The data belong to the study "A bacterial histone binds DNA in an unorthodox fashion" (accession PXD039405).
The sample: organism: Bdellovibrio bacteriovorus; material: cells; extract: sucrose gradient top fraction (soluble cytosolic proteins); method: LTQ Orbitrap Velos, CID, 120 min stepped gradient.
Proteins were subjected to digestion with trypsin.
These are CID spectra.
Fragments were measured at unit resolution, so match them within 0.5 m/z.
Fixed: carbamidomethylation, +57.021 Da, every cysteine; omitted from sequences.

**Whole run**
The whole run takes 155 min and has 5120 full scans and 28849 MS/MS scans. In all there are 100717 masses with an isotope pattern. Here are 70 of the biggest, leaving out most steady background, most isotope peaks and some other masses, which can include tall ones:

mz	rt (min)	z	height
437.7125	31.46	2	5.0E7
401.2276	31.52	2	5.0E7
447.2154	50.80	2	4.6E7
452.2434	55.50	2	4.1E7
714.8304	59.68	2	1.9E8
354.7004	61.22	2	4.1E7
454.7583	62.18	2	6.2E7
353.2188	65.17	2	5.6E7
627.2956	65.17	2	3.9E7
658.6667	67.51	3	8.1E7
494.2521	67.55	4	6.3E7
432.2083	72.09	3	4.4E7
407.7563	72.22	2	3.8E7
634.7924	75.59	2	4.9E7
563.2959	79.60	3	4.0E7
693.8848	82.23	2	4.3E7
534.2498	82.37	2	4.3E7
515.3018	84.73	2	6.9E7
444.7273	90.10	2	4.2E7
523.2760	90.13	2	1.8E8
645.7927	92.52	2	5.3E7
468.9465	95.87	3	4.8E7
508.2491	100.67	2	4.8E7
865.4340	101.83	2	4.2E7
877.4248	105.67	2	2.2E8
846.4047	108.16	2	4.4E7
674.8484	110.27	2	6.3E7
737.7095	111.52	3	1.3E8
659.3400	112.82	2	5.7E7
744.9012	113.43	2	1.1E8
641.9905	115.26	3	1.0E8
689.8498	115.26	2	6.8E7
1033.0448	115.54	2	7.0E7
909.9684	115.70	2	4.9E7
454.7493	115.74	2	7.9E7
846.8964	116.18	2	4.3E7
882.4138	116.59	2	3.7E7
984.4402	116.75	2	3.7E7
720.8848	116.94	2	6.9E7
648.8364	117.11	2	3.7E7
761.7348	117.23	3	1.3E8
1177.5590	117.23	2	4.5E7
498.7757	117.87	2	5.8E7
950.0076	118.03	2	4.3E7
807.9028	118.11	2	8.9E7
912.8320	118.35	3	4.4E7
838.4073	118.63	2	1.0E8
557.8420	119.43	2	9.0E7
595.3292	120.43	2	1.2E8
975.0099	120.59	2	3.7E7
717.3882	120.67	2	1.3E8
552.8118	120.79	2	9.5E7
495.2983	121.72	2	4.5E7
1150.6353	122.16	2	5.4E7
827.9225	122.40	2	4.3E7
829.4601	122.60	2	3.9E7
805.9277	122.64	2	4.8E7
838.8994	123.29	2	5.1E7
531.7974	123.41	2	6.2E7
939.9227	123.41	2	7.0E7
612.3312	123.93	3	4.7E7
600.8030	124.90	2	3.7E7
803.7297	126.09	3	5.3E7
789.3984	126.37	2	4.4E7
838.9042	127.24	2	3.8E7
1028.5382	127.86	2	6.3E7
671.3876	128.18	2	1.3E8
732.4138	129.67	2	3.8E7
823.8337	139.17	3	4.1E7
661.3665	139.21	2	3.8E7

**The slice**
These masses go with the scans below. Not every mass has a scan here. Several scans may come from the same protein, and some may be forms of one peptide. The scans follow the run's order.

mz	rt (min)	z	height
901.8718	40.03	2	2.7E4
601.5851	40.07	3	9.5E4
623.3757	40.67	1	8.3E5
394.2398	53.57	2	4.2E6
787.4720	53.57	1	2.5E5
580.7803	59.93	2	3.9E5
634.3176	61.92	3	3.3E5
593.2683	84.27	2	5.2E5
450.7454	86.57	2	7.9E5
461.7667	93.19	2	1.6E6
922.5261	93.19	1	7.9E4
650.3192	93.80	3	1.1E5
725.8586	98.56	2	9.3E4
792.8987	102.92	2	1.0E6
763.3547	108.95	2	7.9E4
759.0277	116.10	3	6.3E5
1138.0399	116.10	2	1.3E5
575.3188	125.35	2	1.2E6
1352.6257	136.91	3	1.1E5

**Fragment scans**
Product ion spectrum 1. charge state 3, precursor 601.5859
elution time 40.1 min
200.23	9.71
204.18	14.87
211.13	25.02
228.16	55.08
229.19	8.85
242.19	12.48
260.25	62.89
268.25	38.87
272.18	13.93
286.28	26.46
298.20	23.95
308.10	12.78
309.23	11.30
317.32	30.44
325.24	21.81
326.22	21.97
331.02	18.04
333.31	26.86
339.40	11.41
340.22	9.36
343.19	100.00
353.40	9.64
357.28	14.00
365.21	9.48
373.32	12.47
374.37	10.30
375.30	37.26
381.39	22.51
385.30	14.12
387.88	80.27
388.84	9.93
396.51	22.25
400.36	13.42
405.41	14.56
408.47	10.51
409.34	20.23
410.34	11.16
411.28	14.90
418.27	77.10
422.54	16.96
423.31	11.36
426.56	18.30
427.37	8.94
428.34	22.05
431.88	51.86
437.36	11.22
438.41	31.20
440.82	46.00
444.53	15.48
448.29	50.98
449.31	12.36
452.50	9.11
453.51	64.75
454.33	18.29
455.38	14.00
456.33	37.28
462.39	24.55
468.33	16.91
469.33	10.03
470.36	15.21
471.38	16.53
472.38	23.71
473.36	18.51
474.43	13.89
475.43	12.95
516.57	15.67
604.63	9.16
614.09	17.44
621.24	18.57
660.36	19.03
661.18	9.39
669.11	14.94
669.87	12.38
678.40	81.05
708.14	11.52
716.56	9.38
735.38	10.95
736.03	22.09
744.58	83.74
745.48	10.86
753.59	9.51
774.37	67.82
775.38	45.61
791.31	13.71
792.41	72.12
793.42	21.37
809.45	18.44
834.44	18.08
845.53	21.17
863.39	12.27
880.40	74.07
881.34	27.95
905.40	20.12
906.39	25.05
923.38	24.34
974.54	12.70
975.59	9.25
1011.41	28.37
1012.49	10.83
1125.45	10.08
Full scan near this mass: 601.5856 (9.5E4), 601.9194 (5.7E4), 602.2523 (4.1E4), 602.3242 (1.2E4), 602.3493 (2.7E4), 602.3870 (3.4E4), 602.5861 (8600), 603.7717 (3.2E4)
Proposed peptide: CHPPESTAMNTEDSAR (prob. 99%)
Annotation: 228.16 y2-H2O+; 298.20 b2+; 333.31 y3+; 405.41 b7++; 431.88 b8-H2O++; 440.82 b8++; 448.29 y4+; 449.31 y4+ M+1; 462.39 y8++; 614.09 b11++; 621.24 b5+; 660.36 y6-H2O+; 661.18 y6-H2O+ M+1; 678.40 y6+; 736.03 b13++; 753.59 y14++; 792.41 y7+; 793.42 y7+ M+1; 809.45 b7+; 880.40 b8+; 881.34 b8+ M+1; 923.38 y8+; 1011.41 b9+; 1012.49 b9+ M+1; 1125.45 b10+

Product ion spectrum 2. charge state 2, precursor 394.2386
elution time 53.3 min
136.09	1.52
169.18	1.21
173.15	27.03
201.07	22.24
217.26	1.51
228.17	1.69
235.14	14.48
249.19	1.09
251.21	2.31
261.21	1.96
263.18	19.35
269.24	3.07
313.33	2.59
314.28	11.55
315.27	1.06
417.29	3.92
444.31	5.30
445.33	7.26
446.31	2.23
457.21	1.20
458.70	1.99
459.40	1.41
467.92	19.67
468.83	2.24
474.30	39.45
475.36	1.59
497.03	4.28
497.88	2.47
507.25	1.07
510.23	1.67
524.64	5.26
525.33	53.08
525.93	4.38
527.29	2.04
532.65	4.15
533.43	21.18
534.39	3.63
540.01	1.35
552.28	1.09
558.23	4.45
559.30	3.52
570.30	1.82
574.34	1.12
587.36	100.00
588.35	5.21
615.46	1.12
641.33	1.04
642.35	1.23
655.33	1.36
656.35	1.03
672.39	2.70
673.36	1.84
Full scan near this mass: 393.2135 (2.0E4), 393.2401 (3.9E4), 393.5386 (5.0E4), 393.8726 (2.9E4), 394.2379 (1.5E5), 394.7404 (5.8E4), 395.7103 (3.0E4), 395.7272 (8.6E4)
Proposed peptide: SLLGGVNK (prob. 98%)
Annotation: 173.15 a2+; 201.07 b2+; 314.28 b3+; 417.29 y4+; 474.30 y5+; 475.36 y5+ M+1; 527.29 b6+; 587.36 y6+; 588.35 y6+ M+1

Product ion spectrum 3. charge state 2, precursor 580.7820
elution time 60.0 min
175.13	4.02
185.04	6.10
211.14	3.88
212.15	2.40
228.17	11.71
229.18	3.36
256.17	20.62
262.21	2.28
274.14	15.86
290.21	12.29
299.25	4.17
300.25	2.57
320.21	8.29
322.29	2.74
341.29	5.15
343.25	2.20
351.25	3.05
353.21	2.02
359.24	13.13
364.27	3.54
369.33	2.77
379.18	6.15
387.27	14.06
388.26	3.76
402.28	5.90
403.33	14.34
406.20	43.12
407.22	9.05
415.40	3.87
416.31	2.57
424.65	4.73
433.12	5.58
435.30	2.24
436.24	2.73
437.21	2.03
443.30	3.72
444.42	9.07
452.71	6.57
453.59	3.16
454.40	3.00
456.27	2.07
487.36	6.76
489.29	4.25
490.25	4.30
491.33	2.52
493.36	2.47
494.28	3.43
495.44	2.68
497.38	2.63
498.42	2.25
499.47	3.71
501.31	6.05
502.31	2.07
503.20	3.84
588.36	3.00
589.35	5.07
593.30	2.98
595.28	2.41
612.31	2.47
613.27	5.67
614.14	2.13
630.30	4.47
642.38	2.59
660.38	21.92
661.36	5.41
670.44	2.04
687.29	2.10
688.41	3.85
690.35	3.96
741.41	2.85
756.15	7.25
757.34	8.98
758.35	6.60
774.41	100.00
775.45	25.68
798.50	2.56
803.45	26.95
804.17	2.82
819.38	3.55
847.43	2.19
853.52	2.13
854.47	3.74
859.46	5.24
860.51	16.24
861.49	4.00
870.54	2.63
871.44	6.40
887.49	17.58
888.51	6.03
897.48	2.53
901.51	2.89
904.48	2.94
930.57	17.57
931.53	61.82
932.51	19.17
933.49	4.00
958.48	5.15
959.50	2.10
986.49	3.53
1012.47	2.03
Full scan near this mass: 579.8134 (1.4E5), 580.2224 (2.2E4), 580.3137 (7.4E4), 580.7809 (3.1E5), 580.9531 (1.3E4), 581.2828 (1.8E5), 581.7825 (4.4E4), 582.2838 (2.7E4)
Proposed peptide: DSAINEQIDR (prob. 99%)
Annotation: 185.04 b2-H2O+; 256.17 b3-H2O+; 274.14 b3+; 290.21 y2+; 359.24 a4+; 387.27 b4+; 388.26 b4+ M+1; 403.33 y3+; 444.42 y7++; 501.31 b5+; 502.31 b5+ M+1; 612.31 b6-H2O+; 613.27 b6-NH3+; 614.14 b6-NH3+ M+1; 630.30 b6+; 642.38 y5-H2O+; 660.38 y5+; 661.36 y5+ M+1; 741.41 b7-NH3+; 757.34 y6-NH3+; 774.41 y6+; 775.45 y6+ M+1; 853.52 b8-H2O+; 854.47 b8-NH3+; 871.44 b8+; 887.49 y7+; 888.51 y7+ M+1; 986.49 b9+

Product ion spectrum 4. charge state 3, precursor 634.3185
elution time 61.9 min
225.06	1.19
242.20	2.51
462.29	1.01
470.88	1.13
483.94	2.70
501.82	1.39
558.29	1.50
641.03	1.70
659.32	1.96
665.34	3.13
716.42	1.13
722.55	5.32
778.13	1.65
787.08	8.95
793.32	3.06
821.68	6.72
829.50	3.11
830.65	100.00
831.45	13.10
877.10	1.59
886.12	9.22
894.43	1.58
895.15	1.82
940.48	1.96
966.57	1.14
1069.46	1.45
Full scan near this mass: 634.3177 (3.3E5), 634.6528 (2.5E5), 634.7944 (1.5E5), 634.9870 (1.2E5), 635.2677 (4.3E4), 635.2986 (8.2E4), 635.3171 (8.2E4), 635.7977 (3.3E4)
Proposed peptide: IQSEYNEAHGITPQSVK (prob. 99%)
Annotation: 242.20 b2+; 483.94 y9++; 722.55 y13++; 787.08 y14++; 829.50 y8+; 830.65 y15++; 886.12 y16-NH3++; 966.57 y9+

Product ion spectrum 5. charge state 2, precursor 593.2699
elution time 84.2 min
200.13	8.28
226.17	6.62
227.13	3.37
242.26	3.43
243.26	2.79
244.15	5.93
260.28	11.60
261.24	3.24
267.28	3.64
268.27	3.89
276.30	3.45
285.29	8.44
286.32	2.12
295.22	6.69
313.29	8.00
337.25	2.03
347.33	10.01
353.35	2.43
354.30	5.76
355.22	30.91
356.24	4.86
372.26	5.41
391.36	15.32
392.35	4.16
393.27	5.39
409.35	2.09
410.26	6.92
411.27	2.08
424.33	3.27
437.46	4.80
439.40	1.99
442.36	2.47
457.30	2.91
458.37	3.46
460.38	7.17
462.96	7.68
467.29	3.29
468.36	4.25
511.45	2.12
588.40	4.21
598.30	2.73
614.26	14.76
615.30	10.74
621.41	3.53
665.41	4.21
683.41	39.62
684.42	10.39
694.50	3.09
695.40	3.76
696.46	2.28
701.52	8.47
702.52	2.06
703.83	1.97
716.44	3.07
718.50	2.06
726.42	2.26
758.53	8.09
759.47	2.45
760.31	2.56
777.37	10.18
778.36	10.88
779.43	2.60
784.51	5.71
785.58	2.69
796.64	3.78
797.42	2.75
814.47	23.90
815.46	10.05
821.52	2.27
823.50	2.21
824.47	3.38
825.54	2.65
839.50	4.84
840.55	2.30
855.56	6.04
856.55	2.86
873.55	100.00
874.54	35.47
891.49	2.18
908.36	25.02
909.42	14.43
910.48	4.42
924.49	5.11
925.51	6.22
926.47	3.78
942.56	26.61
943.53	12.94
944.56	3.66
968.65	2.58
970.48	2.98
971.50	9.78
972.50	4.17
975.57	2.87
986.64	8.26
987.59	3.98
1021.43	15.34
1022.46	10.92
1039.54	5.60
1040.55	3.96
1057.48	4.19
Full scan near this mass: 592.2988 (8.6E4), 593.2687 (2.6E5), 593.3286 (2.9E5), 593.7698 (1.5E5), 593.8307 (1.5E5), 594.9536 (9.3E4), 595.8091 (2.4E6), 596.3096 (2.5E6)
Proposed peptide: unknown

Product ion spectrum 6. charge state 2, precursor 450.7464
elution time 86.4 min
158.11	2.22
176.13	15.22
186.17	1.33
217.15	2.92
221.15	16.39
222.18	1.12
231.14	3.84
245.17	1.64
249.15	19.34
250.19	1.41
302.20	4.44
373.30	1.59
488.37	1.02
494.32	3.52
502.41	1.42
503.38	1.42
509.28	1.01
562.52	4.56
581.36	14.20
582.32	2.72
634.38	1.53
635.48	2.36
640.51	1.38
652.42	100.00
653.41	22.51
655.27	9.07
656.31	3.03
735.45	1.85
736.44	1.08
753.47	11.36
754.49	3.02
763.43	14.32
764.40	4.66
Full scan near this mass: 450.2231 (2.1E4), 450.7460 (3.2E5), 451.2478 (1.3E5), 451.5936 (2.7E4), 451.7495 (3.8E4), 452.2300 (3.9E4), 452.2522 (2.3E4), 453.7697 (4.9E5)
Proposed peptide: FTASFSIK (prob. 99%)
Annotation: 221.15 a2+; 231.14 b2-H2O+; 249.15 b2+; 302.20 b3-H2O+; 494.32 y4+; 581.36 y5+; 582.32 y5+ M+1; 635.48 y6-NH3+; 652.42 y6+; 653.41 y6+ M+1; 753.47 y7+

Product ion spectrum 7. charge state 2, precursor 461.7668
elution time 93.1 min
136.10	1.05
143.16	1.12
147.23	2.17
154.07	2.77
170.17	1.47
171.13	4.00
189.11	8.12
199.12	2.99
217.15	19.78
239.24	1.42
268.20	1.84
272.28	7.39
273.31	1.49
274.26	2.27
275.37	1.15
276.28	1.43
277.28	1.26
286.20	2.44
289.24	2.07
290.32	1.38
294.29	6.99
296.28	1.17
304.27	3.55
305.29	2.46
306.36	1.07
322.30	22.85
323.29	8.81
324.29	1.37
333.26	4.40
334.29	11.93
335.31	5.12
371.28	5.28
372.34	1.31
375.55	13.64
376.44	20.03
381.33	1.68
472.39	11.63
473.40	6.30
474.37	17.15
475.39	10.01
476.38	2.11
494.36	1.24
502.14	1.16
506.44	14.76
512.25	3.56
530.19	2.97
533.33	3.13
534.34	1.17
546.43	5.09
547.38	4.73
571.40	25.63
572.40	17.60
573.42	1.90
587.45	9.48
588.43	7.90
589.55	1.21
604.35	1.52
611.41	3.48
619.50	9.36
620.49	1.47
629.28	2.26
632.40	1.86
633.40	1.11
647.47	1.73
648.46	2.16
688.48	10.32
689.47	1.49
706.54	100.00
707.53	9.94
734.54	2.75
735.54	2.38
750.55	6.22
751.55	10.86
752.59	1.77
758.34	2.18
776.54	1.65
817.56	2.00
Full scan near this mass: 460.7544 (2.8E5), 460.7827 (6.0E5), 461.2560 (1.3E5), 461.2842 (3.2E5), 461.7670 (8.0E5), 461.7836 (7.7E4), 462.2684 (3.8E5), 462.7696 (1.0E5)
Proposed peptide: SESLIVFK (prob. 99%)
Annotation: 147.23 y1+; 189.11 a2+; 199.12 b2-H2O+; 217.15 b2+; 286.20 b3-H2O+; 294.29 y2+; 304.27 b3+; 506.44 y4+; 512.25 b5-H2O+; 611.41 b6-H2O+; 619.50 y5+; 620.49 y5+ M+1; 688.48 y6-H2O+; 706.54 y6+; 707.53 y6+ M+1; 817.56 y7-H2O+

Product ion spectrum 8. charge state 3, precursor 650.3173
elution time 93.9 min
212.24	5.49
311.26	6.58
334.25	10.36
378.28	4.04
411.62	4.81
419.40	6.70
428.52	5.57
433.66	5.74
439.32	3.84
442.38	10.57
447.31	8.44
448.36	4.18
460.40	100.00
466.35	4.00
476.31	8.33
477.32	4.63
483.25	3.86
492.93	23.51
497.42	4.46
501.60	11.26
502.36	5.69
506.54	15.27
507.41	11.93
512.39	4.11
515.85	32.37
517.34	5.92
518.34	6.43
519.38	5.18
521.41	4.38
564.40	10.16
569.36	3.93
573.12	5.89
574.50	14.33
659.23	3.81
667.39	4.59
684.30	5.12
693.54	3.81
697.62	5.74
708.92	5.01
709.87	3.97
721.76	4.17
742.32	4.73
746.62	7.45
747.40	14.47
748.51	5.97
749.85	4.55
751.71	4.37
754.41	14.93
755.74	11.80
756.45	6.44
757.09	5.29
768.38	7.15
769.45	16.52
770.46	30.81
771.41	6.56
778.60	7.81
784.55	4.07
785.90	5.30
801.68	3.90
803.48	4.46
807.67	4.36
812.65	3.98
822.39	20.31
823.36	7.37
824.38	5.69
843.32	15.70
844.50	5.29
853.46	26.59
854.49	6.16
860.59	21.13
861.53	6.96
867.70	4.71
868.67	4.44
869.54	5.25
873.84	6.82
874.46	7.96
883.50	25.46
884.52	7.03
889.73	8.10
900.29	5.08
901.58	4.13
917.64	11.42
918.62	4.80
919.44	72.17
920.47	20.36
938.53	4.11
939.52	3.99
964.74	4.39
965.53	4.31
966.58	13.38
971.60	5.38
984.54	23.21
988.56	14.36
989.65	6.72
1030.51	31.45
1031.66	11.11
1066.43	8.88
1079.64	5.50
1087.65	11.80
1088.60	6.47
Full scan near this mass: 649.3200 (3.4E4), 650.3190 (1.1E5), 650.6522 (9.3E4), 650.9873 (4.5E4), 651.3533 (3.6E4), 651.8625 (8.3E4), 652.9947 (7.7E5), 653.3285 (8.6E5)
Proposed peptide: VRGDNVEIFPPYEEER (prob. 90%)
Annotation: 442.38 b8++; 460.40 y7++; 515.85 b9++; 564.40 b10++; 770.46 b7+; 771.41 b7+ M+1; 822.39 y6+; 883.50 b8+; 884.52 b8+ M+1; 919.44 y7+; 920.47 y7+ M+1; 1030.51 b9+; 1031.66 b9+ M+1; 1066.43 y8+

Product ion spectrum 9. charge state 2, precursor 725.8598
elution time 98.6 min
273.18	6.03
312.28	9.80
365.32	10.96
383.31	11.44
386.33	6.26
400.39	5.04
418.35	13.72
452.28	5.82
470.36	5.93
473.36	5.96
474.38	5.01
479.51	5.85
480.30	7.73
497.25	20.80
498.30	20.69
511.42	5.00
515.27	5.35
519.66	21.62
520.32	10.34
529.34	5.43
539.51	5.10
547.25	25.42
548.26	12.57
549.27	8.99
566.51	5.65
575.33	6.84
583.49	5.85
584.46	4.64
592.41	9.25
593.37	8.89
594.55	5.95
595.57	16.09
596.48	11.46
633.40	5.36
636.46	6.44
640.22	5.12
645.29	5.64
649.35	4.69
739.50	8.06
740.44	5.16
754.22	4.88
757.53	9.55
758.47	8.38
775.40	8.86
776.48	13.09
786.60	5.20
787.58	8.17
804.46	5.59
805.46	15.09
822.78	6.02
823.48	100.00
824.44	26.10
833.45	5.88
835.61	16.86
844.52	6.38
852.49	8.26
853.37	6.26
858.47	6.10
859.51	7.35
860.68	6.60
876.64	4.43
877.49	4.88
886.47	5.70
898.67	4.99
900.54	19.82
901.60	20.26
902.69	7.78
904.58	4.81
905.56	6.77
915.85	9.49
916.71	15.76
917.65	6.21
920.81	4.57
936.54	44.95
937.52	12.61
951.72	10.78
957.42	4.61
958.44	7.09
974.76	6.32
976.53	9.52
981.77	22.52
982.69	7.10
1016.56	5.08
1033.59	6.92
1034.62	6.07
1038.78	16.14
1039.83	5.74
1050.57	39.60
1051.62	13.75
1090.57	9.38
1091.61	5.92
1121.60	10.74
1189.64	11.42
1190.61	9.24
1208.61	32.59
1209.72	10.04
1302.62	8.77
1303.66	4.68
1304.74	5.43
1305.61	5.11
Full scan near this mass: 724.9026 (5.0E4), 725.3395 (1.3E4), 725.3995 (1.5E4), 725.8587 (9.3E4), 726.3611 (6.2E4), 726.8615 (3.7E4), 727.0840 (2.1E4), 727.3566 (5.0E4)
Proposed peptide: ELSANLEFEEAAK (prob. 99%)
Annotation: 312.28 b3-H2O+; 383.31 b4-H2O+; 418.35 y4+; 497.25 b5-H2O+; 515.27 b5+; 529.34 y5-H2O+; 547.25 y5+; 739.50 b7-H2O+; 757.53 b7+; 805.46 y7-H2O+; 823.48 y7+; 824.44 y7+ M+1; 886.47 b8-H2O+; 904.58 b8+; 936.54 y8+; 937.52 y8+ M+1; 1016.56 b9-NH3+; 1050.57 y9+; 1051.62 y9+ M+1; 1121.60 y10+; 1208.61 y11+; 1209.72 y11+ M+1

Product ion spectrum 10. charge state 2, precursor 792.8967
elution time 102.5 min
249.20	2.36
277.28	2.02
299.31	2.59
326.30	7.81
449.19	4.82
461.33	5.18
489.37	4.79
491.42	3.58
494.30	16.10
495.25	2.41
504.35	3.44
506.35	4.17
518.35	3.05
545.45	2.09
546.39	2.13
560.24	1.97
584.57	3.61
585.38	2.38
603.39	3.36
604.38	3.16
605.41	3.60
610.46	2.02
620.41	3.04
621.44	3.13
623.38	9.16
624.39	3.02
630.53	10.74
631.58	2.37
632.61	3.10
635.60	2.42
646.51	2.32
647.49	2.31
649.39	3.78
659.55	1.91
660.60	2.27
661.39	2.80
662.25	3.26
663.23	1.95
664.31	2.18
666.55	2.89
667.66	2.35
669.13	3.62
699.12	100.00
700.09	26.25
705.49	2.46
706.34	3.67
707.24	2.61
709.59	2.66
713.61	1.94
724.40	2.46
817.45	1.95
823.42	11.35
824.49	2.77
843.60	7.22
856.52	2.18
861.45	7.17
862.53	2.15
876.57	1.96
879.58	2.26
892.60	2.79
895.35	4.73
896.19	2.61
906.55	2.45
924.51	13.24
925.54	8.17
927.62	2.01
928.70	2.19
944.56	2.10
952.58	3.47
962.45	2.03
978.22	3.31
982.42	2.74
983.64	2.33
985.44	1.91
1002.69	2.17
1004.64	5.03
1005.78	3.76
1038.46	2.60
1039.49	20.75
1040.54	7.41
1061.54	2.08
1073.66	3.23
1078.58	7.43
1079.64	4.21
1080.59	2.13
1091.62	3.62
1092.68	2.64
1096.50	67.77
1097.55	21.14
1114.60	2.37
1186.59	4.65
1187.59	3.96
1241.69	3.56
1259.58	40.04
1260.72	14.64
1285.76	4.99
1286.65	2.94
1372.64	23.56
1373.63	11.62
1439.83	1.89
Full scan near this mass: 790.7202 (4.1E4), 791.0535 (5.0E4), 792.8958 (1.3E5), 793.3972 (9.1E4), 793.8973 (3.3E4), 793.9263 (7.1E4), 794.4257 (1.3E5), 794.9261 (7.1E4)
Proposed peptide: VILYGDTVTESMEK (prob. 99%)
Annotation: 326.30 b3+; 461.33 a4+; 489.37 b4+; 494.30 y4+; 495.25 y4+ M+1; 518.35 a5+; 546.39 b5+; 623.38 y5+; 624.39 y5+ M+1; 630.53 y11++; 661.39 b6+; 706.34 y6-H2O+; 724.40 y6+; 823.42 y7+; 824.49 y7+ M+1; 861.45 b8+; 862.53 b8+ M+1; 906.55 y8-H2O+; 924.51 y8+; 925.54 y8+ M+1; 944.56 b9-H2O+; 962.45 b9+; 1039.49 y9+; 1040.54 y9+ M+1; 1073.66 b10-H2O+; 1078.58 y10-H2O+; 1079.64 y10-H2O+ M+1; 1091.62 b10+; 1092.68 b10+ M+1; 1096.50 y10+; 1097.55 y10+ M+1; 1259.58 y11+; 1260.72 y11+ M+1; 1372.64 y12+; 1373.63 y12+ M+1

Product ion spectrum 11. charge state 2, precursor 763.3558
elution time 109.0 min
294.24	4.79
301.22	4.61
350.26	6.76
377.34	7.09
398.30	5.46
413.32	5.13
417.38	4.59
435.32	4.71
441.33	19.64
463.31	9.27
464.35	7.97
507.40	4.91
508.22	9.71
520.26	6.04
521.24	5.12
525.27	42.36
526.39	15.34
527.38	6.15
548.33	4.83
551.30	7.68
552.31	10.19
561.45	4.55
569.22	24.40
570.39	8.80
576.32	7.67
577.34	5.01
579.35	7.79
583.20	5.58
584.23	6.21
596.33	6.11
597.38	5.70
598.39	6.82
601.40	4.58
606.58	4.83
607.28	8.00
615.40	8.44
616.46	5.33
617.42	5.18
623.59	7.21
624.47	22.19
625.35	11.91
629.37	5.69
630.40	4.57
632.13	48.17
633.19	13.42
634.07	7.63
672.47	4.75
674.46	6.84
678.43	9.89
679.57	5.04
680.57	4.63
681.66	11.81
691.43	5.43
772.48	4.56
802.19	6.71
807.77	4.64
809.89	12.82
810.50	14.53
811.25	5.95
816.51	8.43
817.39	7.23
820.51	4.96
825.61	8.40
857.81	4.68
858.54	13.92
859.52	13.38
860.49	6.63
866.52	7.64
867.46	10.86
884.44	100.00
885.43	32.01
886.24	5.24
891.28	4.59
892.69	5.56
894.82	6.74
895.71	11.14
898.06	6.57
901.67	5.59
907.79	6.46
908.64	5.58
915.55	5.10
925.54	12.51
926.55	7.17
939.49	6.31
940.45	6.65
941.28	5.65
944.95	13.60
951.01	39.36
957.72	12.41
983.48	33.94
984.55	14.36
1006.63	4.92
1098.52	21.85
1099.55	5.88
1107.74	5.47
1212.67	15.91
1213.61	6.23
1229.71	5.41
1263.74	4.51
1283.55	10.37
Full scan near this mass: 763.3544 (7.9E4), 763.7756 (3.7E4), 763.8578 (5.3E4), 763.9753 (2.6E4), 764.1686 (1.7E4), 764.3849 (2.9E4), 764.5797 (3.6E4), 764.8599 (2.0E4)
Proposed peptide: ELANDVEWQM[+15.9949]FK (prob. 95%)
Annotation: 294.24 y2+; 441.33 y3+; 525.27 b5-H2O+; 551.30 y4-H2O+; 552.31 y4-NH3+; 569.22 y4+; 570.39 y4+ M+1; 624.47 b6-H2O+; 866.52 y6-H2O+; 867.46 y6-NH3+; 884.44 y6+; 885.43 y6+ M+1; 939.49 b8-H2O+; 940.45 b8-NH3+; 957.72 b8+; 983.48 y7+; 984.55 y7+ M+1; 1098.52 y8+; 1099.55 y8+ M+1; 1212.67 y9+; 1213.61 y9+ M+1; 1283.55 y10+

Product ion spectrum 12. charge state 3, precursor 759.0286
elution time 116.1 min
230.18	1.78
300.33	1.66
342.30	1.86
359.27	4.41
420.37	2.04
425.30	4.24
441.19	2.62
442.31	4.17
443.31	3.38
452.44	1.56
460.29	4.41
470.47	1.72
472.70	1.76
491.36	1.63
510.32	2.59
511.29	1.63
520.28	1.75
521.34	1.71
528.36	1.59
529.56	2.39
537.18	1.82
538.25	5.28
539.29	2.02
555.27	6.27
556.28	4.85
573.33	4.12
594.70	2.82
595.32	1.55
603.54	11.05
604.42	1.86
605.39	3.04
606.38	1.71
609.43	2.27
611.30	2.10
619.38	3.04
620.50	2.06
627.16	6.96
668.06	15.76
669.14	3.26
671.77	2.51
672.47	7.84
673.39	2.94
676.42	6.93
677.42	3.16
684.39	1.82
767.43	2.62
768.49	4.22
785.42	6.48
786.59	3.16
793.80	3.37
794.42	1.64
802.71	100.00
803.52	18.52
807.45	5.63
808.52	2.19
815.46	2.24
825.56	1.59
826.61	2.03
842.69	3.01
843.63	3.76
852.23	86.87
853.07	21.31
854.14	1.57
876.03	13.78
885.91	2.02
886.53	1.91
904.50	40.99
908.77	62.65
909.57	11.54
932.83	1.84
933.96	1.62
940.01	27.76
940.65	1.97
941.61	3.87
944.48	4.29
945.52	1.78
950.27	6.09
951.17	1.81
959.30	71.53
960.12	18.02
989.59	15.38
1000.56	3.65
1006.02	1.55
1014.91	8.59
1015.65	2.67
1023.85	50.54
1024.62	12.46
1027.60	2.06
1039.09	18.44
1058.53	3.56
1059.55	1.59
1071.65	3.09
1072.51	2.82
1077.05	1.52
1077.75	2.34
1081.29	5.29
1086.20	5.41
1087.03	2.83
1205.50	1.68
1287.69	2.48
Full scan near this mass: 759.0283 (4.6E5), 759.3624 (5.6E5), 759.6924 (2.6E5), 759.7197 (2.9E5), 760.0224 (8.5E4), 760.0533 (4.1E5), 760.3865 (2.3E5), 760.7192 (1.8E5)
Proposed peptide: NDETLVLGVEFNHMANASEGK (prob. 99%)
Annotation: 359.27 b3+; 420.37 y4+; 442.31 b4-H2O+; 460.29 b4+; 555.27 b5-H2O+; 573.33 b5+; 603.54 y11++; 605.39 y6+; 609.43 b11++; 668.06 y12++; 672.47 b6+; 673.39 b6+ M+1; 676.42 y7+; 677.42 y7+ M+1; 767.43 b7-H2O+; 768.49 b7-NH3+; 785.42 b7+; 786.59 b7+ M+1; 802.71 y15++; 807.45 y8+; 808.52 y8+ M+1; 852.23 y16++; 908.77 y17++; 941.61 b9+; 944.48 y9+; 945.52 y9+ M+1; 959.30 y18++; 1014.91 y19-H2O++ or y19-NH3++; 1023.85 y19++; 1058.53 y10+; 1059.55 y10+ M+1; 1081.29 y20++

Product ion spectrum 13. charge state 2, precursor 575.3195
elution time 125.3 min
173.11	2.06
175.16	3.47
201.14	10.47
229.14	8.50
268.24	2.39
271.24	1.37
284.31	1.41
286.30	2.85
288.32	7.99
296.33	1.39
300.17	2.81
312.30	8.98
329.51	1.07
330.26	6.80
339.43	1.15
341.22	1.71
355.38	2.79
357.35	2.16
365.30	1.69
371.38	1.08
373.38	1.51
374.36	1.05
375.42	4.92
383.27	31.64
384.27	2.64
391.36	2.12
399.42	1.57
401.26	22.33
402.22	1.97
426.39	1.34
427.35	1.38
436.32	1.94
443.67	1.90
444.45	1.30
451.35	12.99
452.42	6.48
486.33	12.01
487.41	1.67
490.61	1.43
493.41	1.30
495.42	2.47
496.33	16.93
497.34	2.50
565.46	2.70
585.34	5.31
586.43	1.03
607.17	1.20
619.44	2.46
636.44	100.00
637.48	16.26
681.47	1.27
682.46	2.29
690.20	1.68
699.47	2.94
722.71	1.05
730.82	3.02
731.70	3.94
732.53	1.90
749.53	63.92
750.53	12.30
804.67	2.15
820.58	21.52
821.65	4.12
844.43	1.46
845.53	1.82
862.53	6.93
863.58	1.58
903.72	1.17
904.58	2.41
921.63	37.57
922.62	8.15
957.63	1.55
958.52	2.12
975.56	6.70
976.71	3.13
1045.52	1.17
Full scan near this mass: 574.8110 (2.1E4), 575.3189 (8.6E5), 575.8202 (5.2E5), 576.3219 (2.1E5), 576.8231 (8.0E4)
Proposed peptide: DITALANYLR (prob. 99%)
Annotation: 175.16 y1+; 201.14 a2+; 229.14 b2+; 288.32 y2+; 312.30 b3-H2O+; 330.26 b3+; 375.42 y6++; 383.27 b4-H2O+; 401.26 b4+; 402.22 b4+ M+1; 451.35 y3+; 486.33 a5+; 496.33 b5-H2O+; 497.34 b5-H2O+ M+1; 565.46 y4+; 585.34 b6+; 586.43 b6+ M+1; 619.44 y5-NH3+; 636.44 y5+; 637.48 y5+ M+1; 682.46 b7-NH3+; 699.47 b7+; 749.53 y6+; 750.53 y6+ M+1; 820.58 y7+; 821.65 y7+ M+1; 862.53 b8+; 863.58 b8+ M+1; 904.58 y8-NH3+; 921.63 y8+; 922.62 y8+ M+1; 958.52 b9-NH3+; 975.56 b9+; 976.71 b9+ M+1

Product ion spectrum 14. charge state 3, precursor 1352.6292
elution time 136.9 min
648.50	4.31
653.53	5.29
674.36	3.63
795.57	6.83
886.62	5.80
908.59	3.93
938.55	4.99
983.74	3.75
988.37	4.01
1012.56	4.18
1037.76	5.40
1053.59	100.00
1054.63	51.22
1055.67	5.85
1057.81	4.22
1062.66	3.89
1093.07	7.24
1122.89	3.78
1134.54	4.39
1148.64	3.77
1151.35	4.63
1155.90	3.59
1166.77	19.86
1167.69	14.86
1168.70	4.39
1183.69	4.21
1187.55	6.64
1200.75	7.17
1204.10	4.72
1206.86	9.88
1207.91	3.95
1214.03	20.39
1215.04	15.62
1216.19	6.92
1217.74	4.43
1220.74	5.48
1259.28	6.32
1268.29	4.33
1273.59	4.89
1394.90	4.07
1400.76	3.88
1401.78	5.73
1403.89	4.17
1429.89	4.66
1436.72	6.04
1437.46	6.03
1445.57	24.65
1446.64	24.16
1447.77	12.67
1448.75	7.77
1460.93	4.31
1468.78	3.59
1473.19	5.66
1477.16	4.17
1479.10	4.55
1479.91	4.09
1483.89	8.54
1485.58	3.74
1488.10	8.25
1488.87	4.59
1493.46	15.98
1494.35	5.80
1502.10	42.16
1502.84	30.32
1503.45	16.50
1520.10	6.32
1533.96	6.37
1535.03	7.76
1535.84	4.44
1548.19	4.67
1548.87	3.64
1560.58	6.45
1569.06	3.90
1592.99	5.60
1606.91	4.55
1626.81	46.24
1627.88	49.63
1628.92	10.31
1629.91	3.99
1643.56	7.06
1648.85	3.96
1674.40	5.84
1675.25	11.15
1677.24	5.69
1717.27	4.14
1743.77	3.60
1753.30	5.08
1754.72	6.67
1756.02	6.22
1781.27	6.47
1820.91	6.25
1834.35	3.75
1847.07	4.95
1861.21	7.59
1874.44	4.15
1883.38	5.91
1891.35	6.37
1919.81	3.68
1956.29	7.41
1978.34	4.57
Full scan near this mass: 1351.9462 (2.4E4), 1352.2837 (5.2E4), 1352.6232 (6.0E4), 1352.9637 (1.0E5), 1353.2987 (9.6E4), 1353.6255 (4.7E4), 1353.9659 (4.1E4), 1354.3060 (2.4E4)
Proposed peptide: ELFPHNAVEYFVSYYDYYQPEAYIPSTDTYIEK via the M+1 peak (prob. 50%); alternatively ELFPHN[+0.9840]AVEYFVSYYDYYQPEAYIPSTDTYIEK (prob. 10%); alternatively ELFPHNAVEYFVSYYDYYQ[+0.9840]PEAYIPSTDTYIEK (prob. 5%); alternatively other (prob. 35%)
Annotation, assuming the first: 653.53 y5+; 908.59 b8+; 1053.59 y9+; 1054.63 y9+ M+1; 1148.64 y10-H2O+; 1166.77 y10+; 1167.69 y10+ M+1; 1200.75 b10+; 1400.76 y12+; 1445.57 b23++; 1502.10 b24++; 1626.81 y14+; 1627.88 y14+ M+1

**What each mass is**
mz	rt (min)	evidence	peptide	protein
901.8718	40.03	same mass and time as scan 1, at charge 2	CHPPESTAMNTEDSAR	PilZ domain-containing protein (Q6MJA1)
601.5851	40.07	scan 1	CHPPESTAMNTEDSAR	PilZ domain-containing protein (Q6MJA1)
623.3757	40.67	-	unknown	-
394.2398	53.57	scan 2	SLLGGVNK	Alpha-beta hydrolase superfamily protein (Q6MR93)
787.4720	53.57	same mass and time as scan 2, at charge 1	SLLGGVNK	Alpha-beta hydrolase superfamily protein (Q6MR93)
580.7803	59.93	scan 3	DSAINEQIDR	uvrB
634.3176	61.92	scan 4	IQSEYNEAHGITPQSVK	uvrB
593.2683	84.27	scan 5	unknown	-
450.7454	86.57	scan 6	FTASFSIK	PilZ domain-containing protein (Q6MJA1)
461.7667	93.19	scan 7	SESLIVFK	PilZ domain-containing protein (Q6MJA1)
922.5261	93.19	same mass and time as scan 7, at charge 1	SESLIVFK	PilZ domain-containing protein (Q6MJA1)
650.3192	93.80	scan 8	VRGDNVEIFPPYEEER	uvrB
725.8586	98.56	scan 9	ELSANLEFEEAAK	uvrB
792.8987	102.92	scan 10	VILYGDTVTESMEK	uvrB
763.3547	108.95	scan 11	ELANDVEWQM[+15.9949]FK	Alpha-beta hydrolase superfamily protein (Q6MR93)
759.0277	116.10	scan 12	NDETLVLGVEFNHMANASEGK	PilZ domain-containing protein (Q6MJA1)
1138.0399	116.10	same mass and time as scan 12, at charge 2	NDETLVLGVEFNHMANASEGK	PilZ domain-containing protein (Q6MJA1)
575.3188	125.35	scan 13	DITALANYLR	Alpha-beta hydrolase superfamily protein (Q6MR93)
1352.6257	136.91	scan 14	ELFPHNAVEYFVSYYDYYQPEAYIPSTDTYIEK via the M+1 peak (only a guess)	uvrB, if the peptide is right

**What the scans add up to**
- Scans 1, 6, 7 and 12: 4 peptides of PilZ domain-containing protein (Bd2880, Q6MJA1). These scans cover residues 2-9, 56-79 and 190-210 of its 228 residues.
- Scans 2, 11 and 13: 3 peptides of Alpha-beta hydrolase superfamily protein (Bd0201, Q6MR93). These scans cover residues 118-129, 139-146 and 219-228 of its 319 residues.
- Scans 3, 4, 8, 9 and 10: 5 peptides of UvrABC system protein B (uvrB, Q6MKS1). These scans cover residues 170-179, 253-268, 608-621, 632-648 and 700-712 of its 745 residues. Scan 14 may belong here too.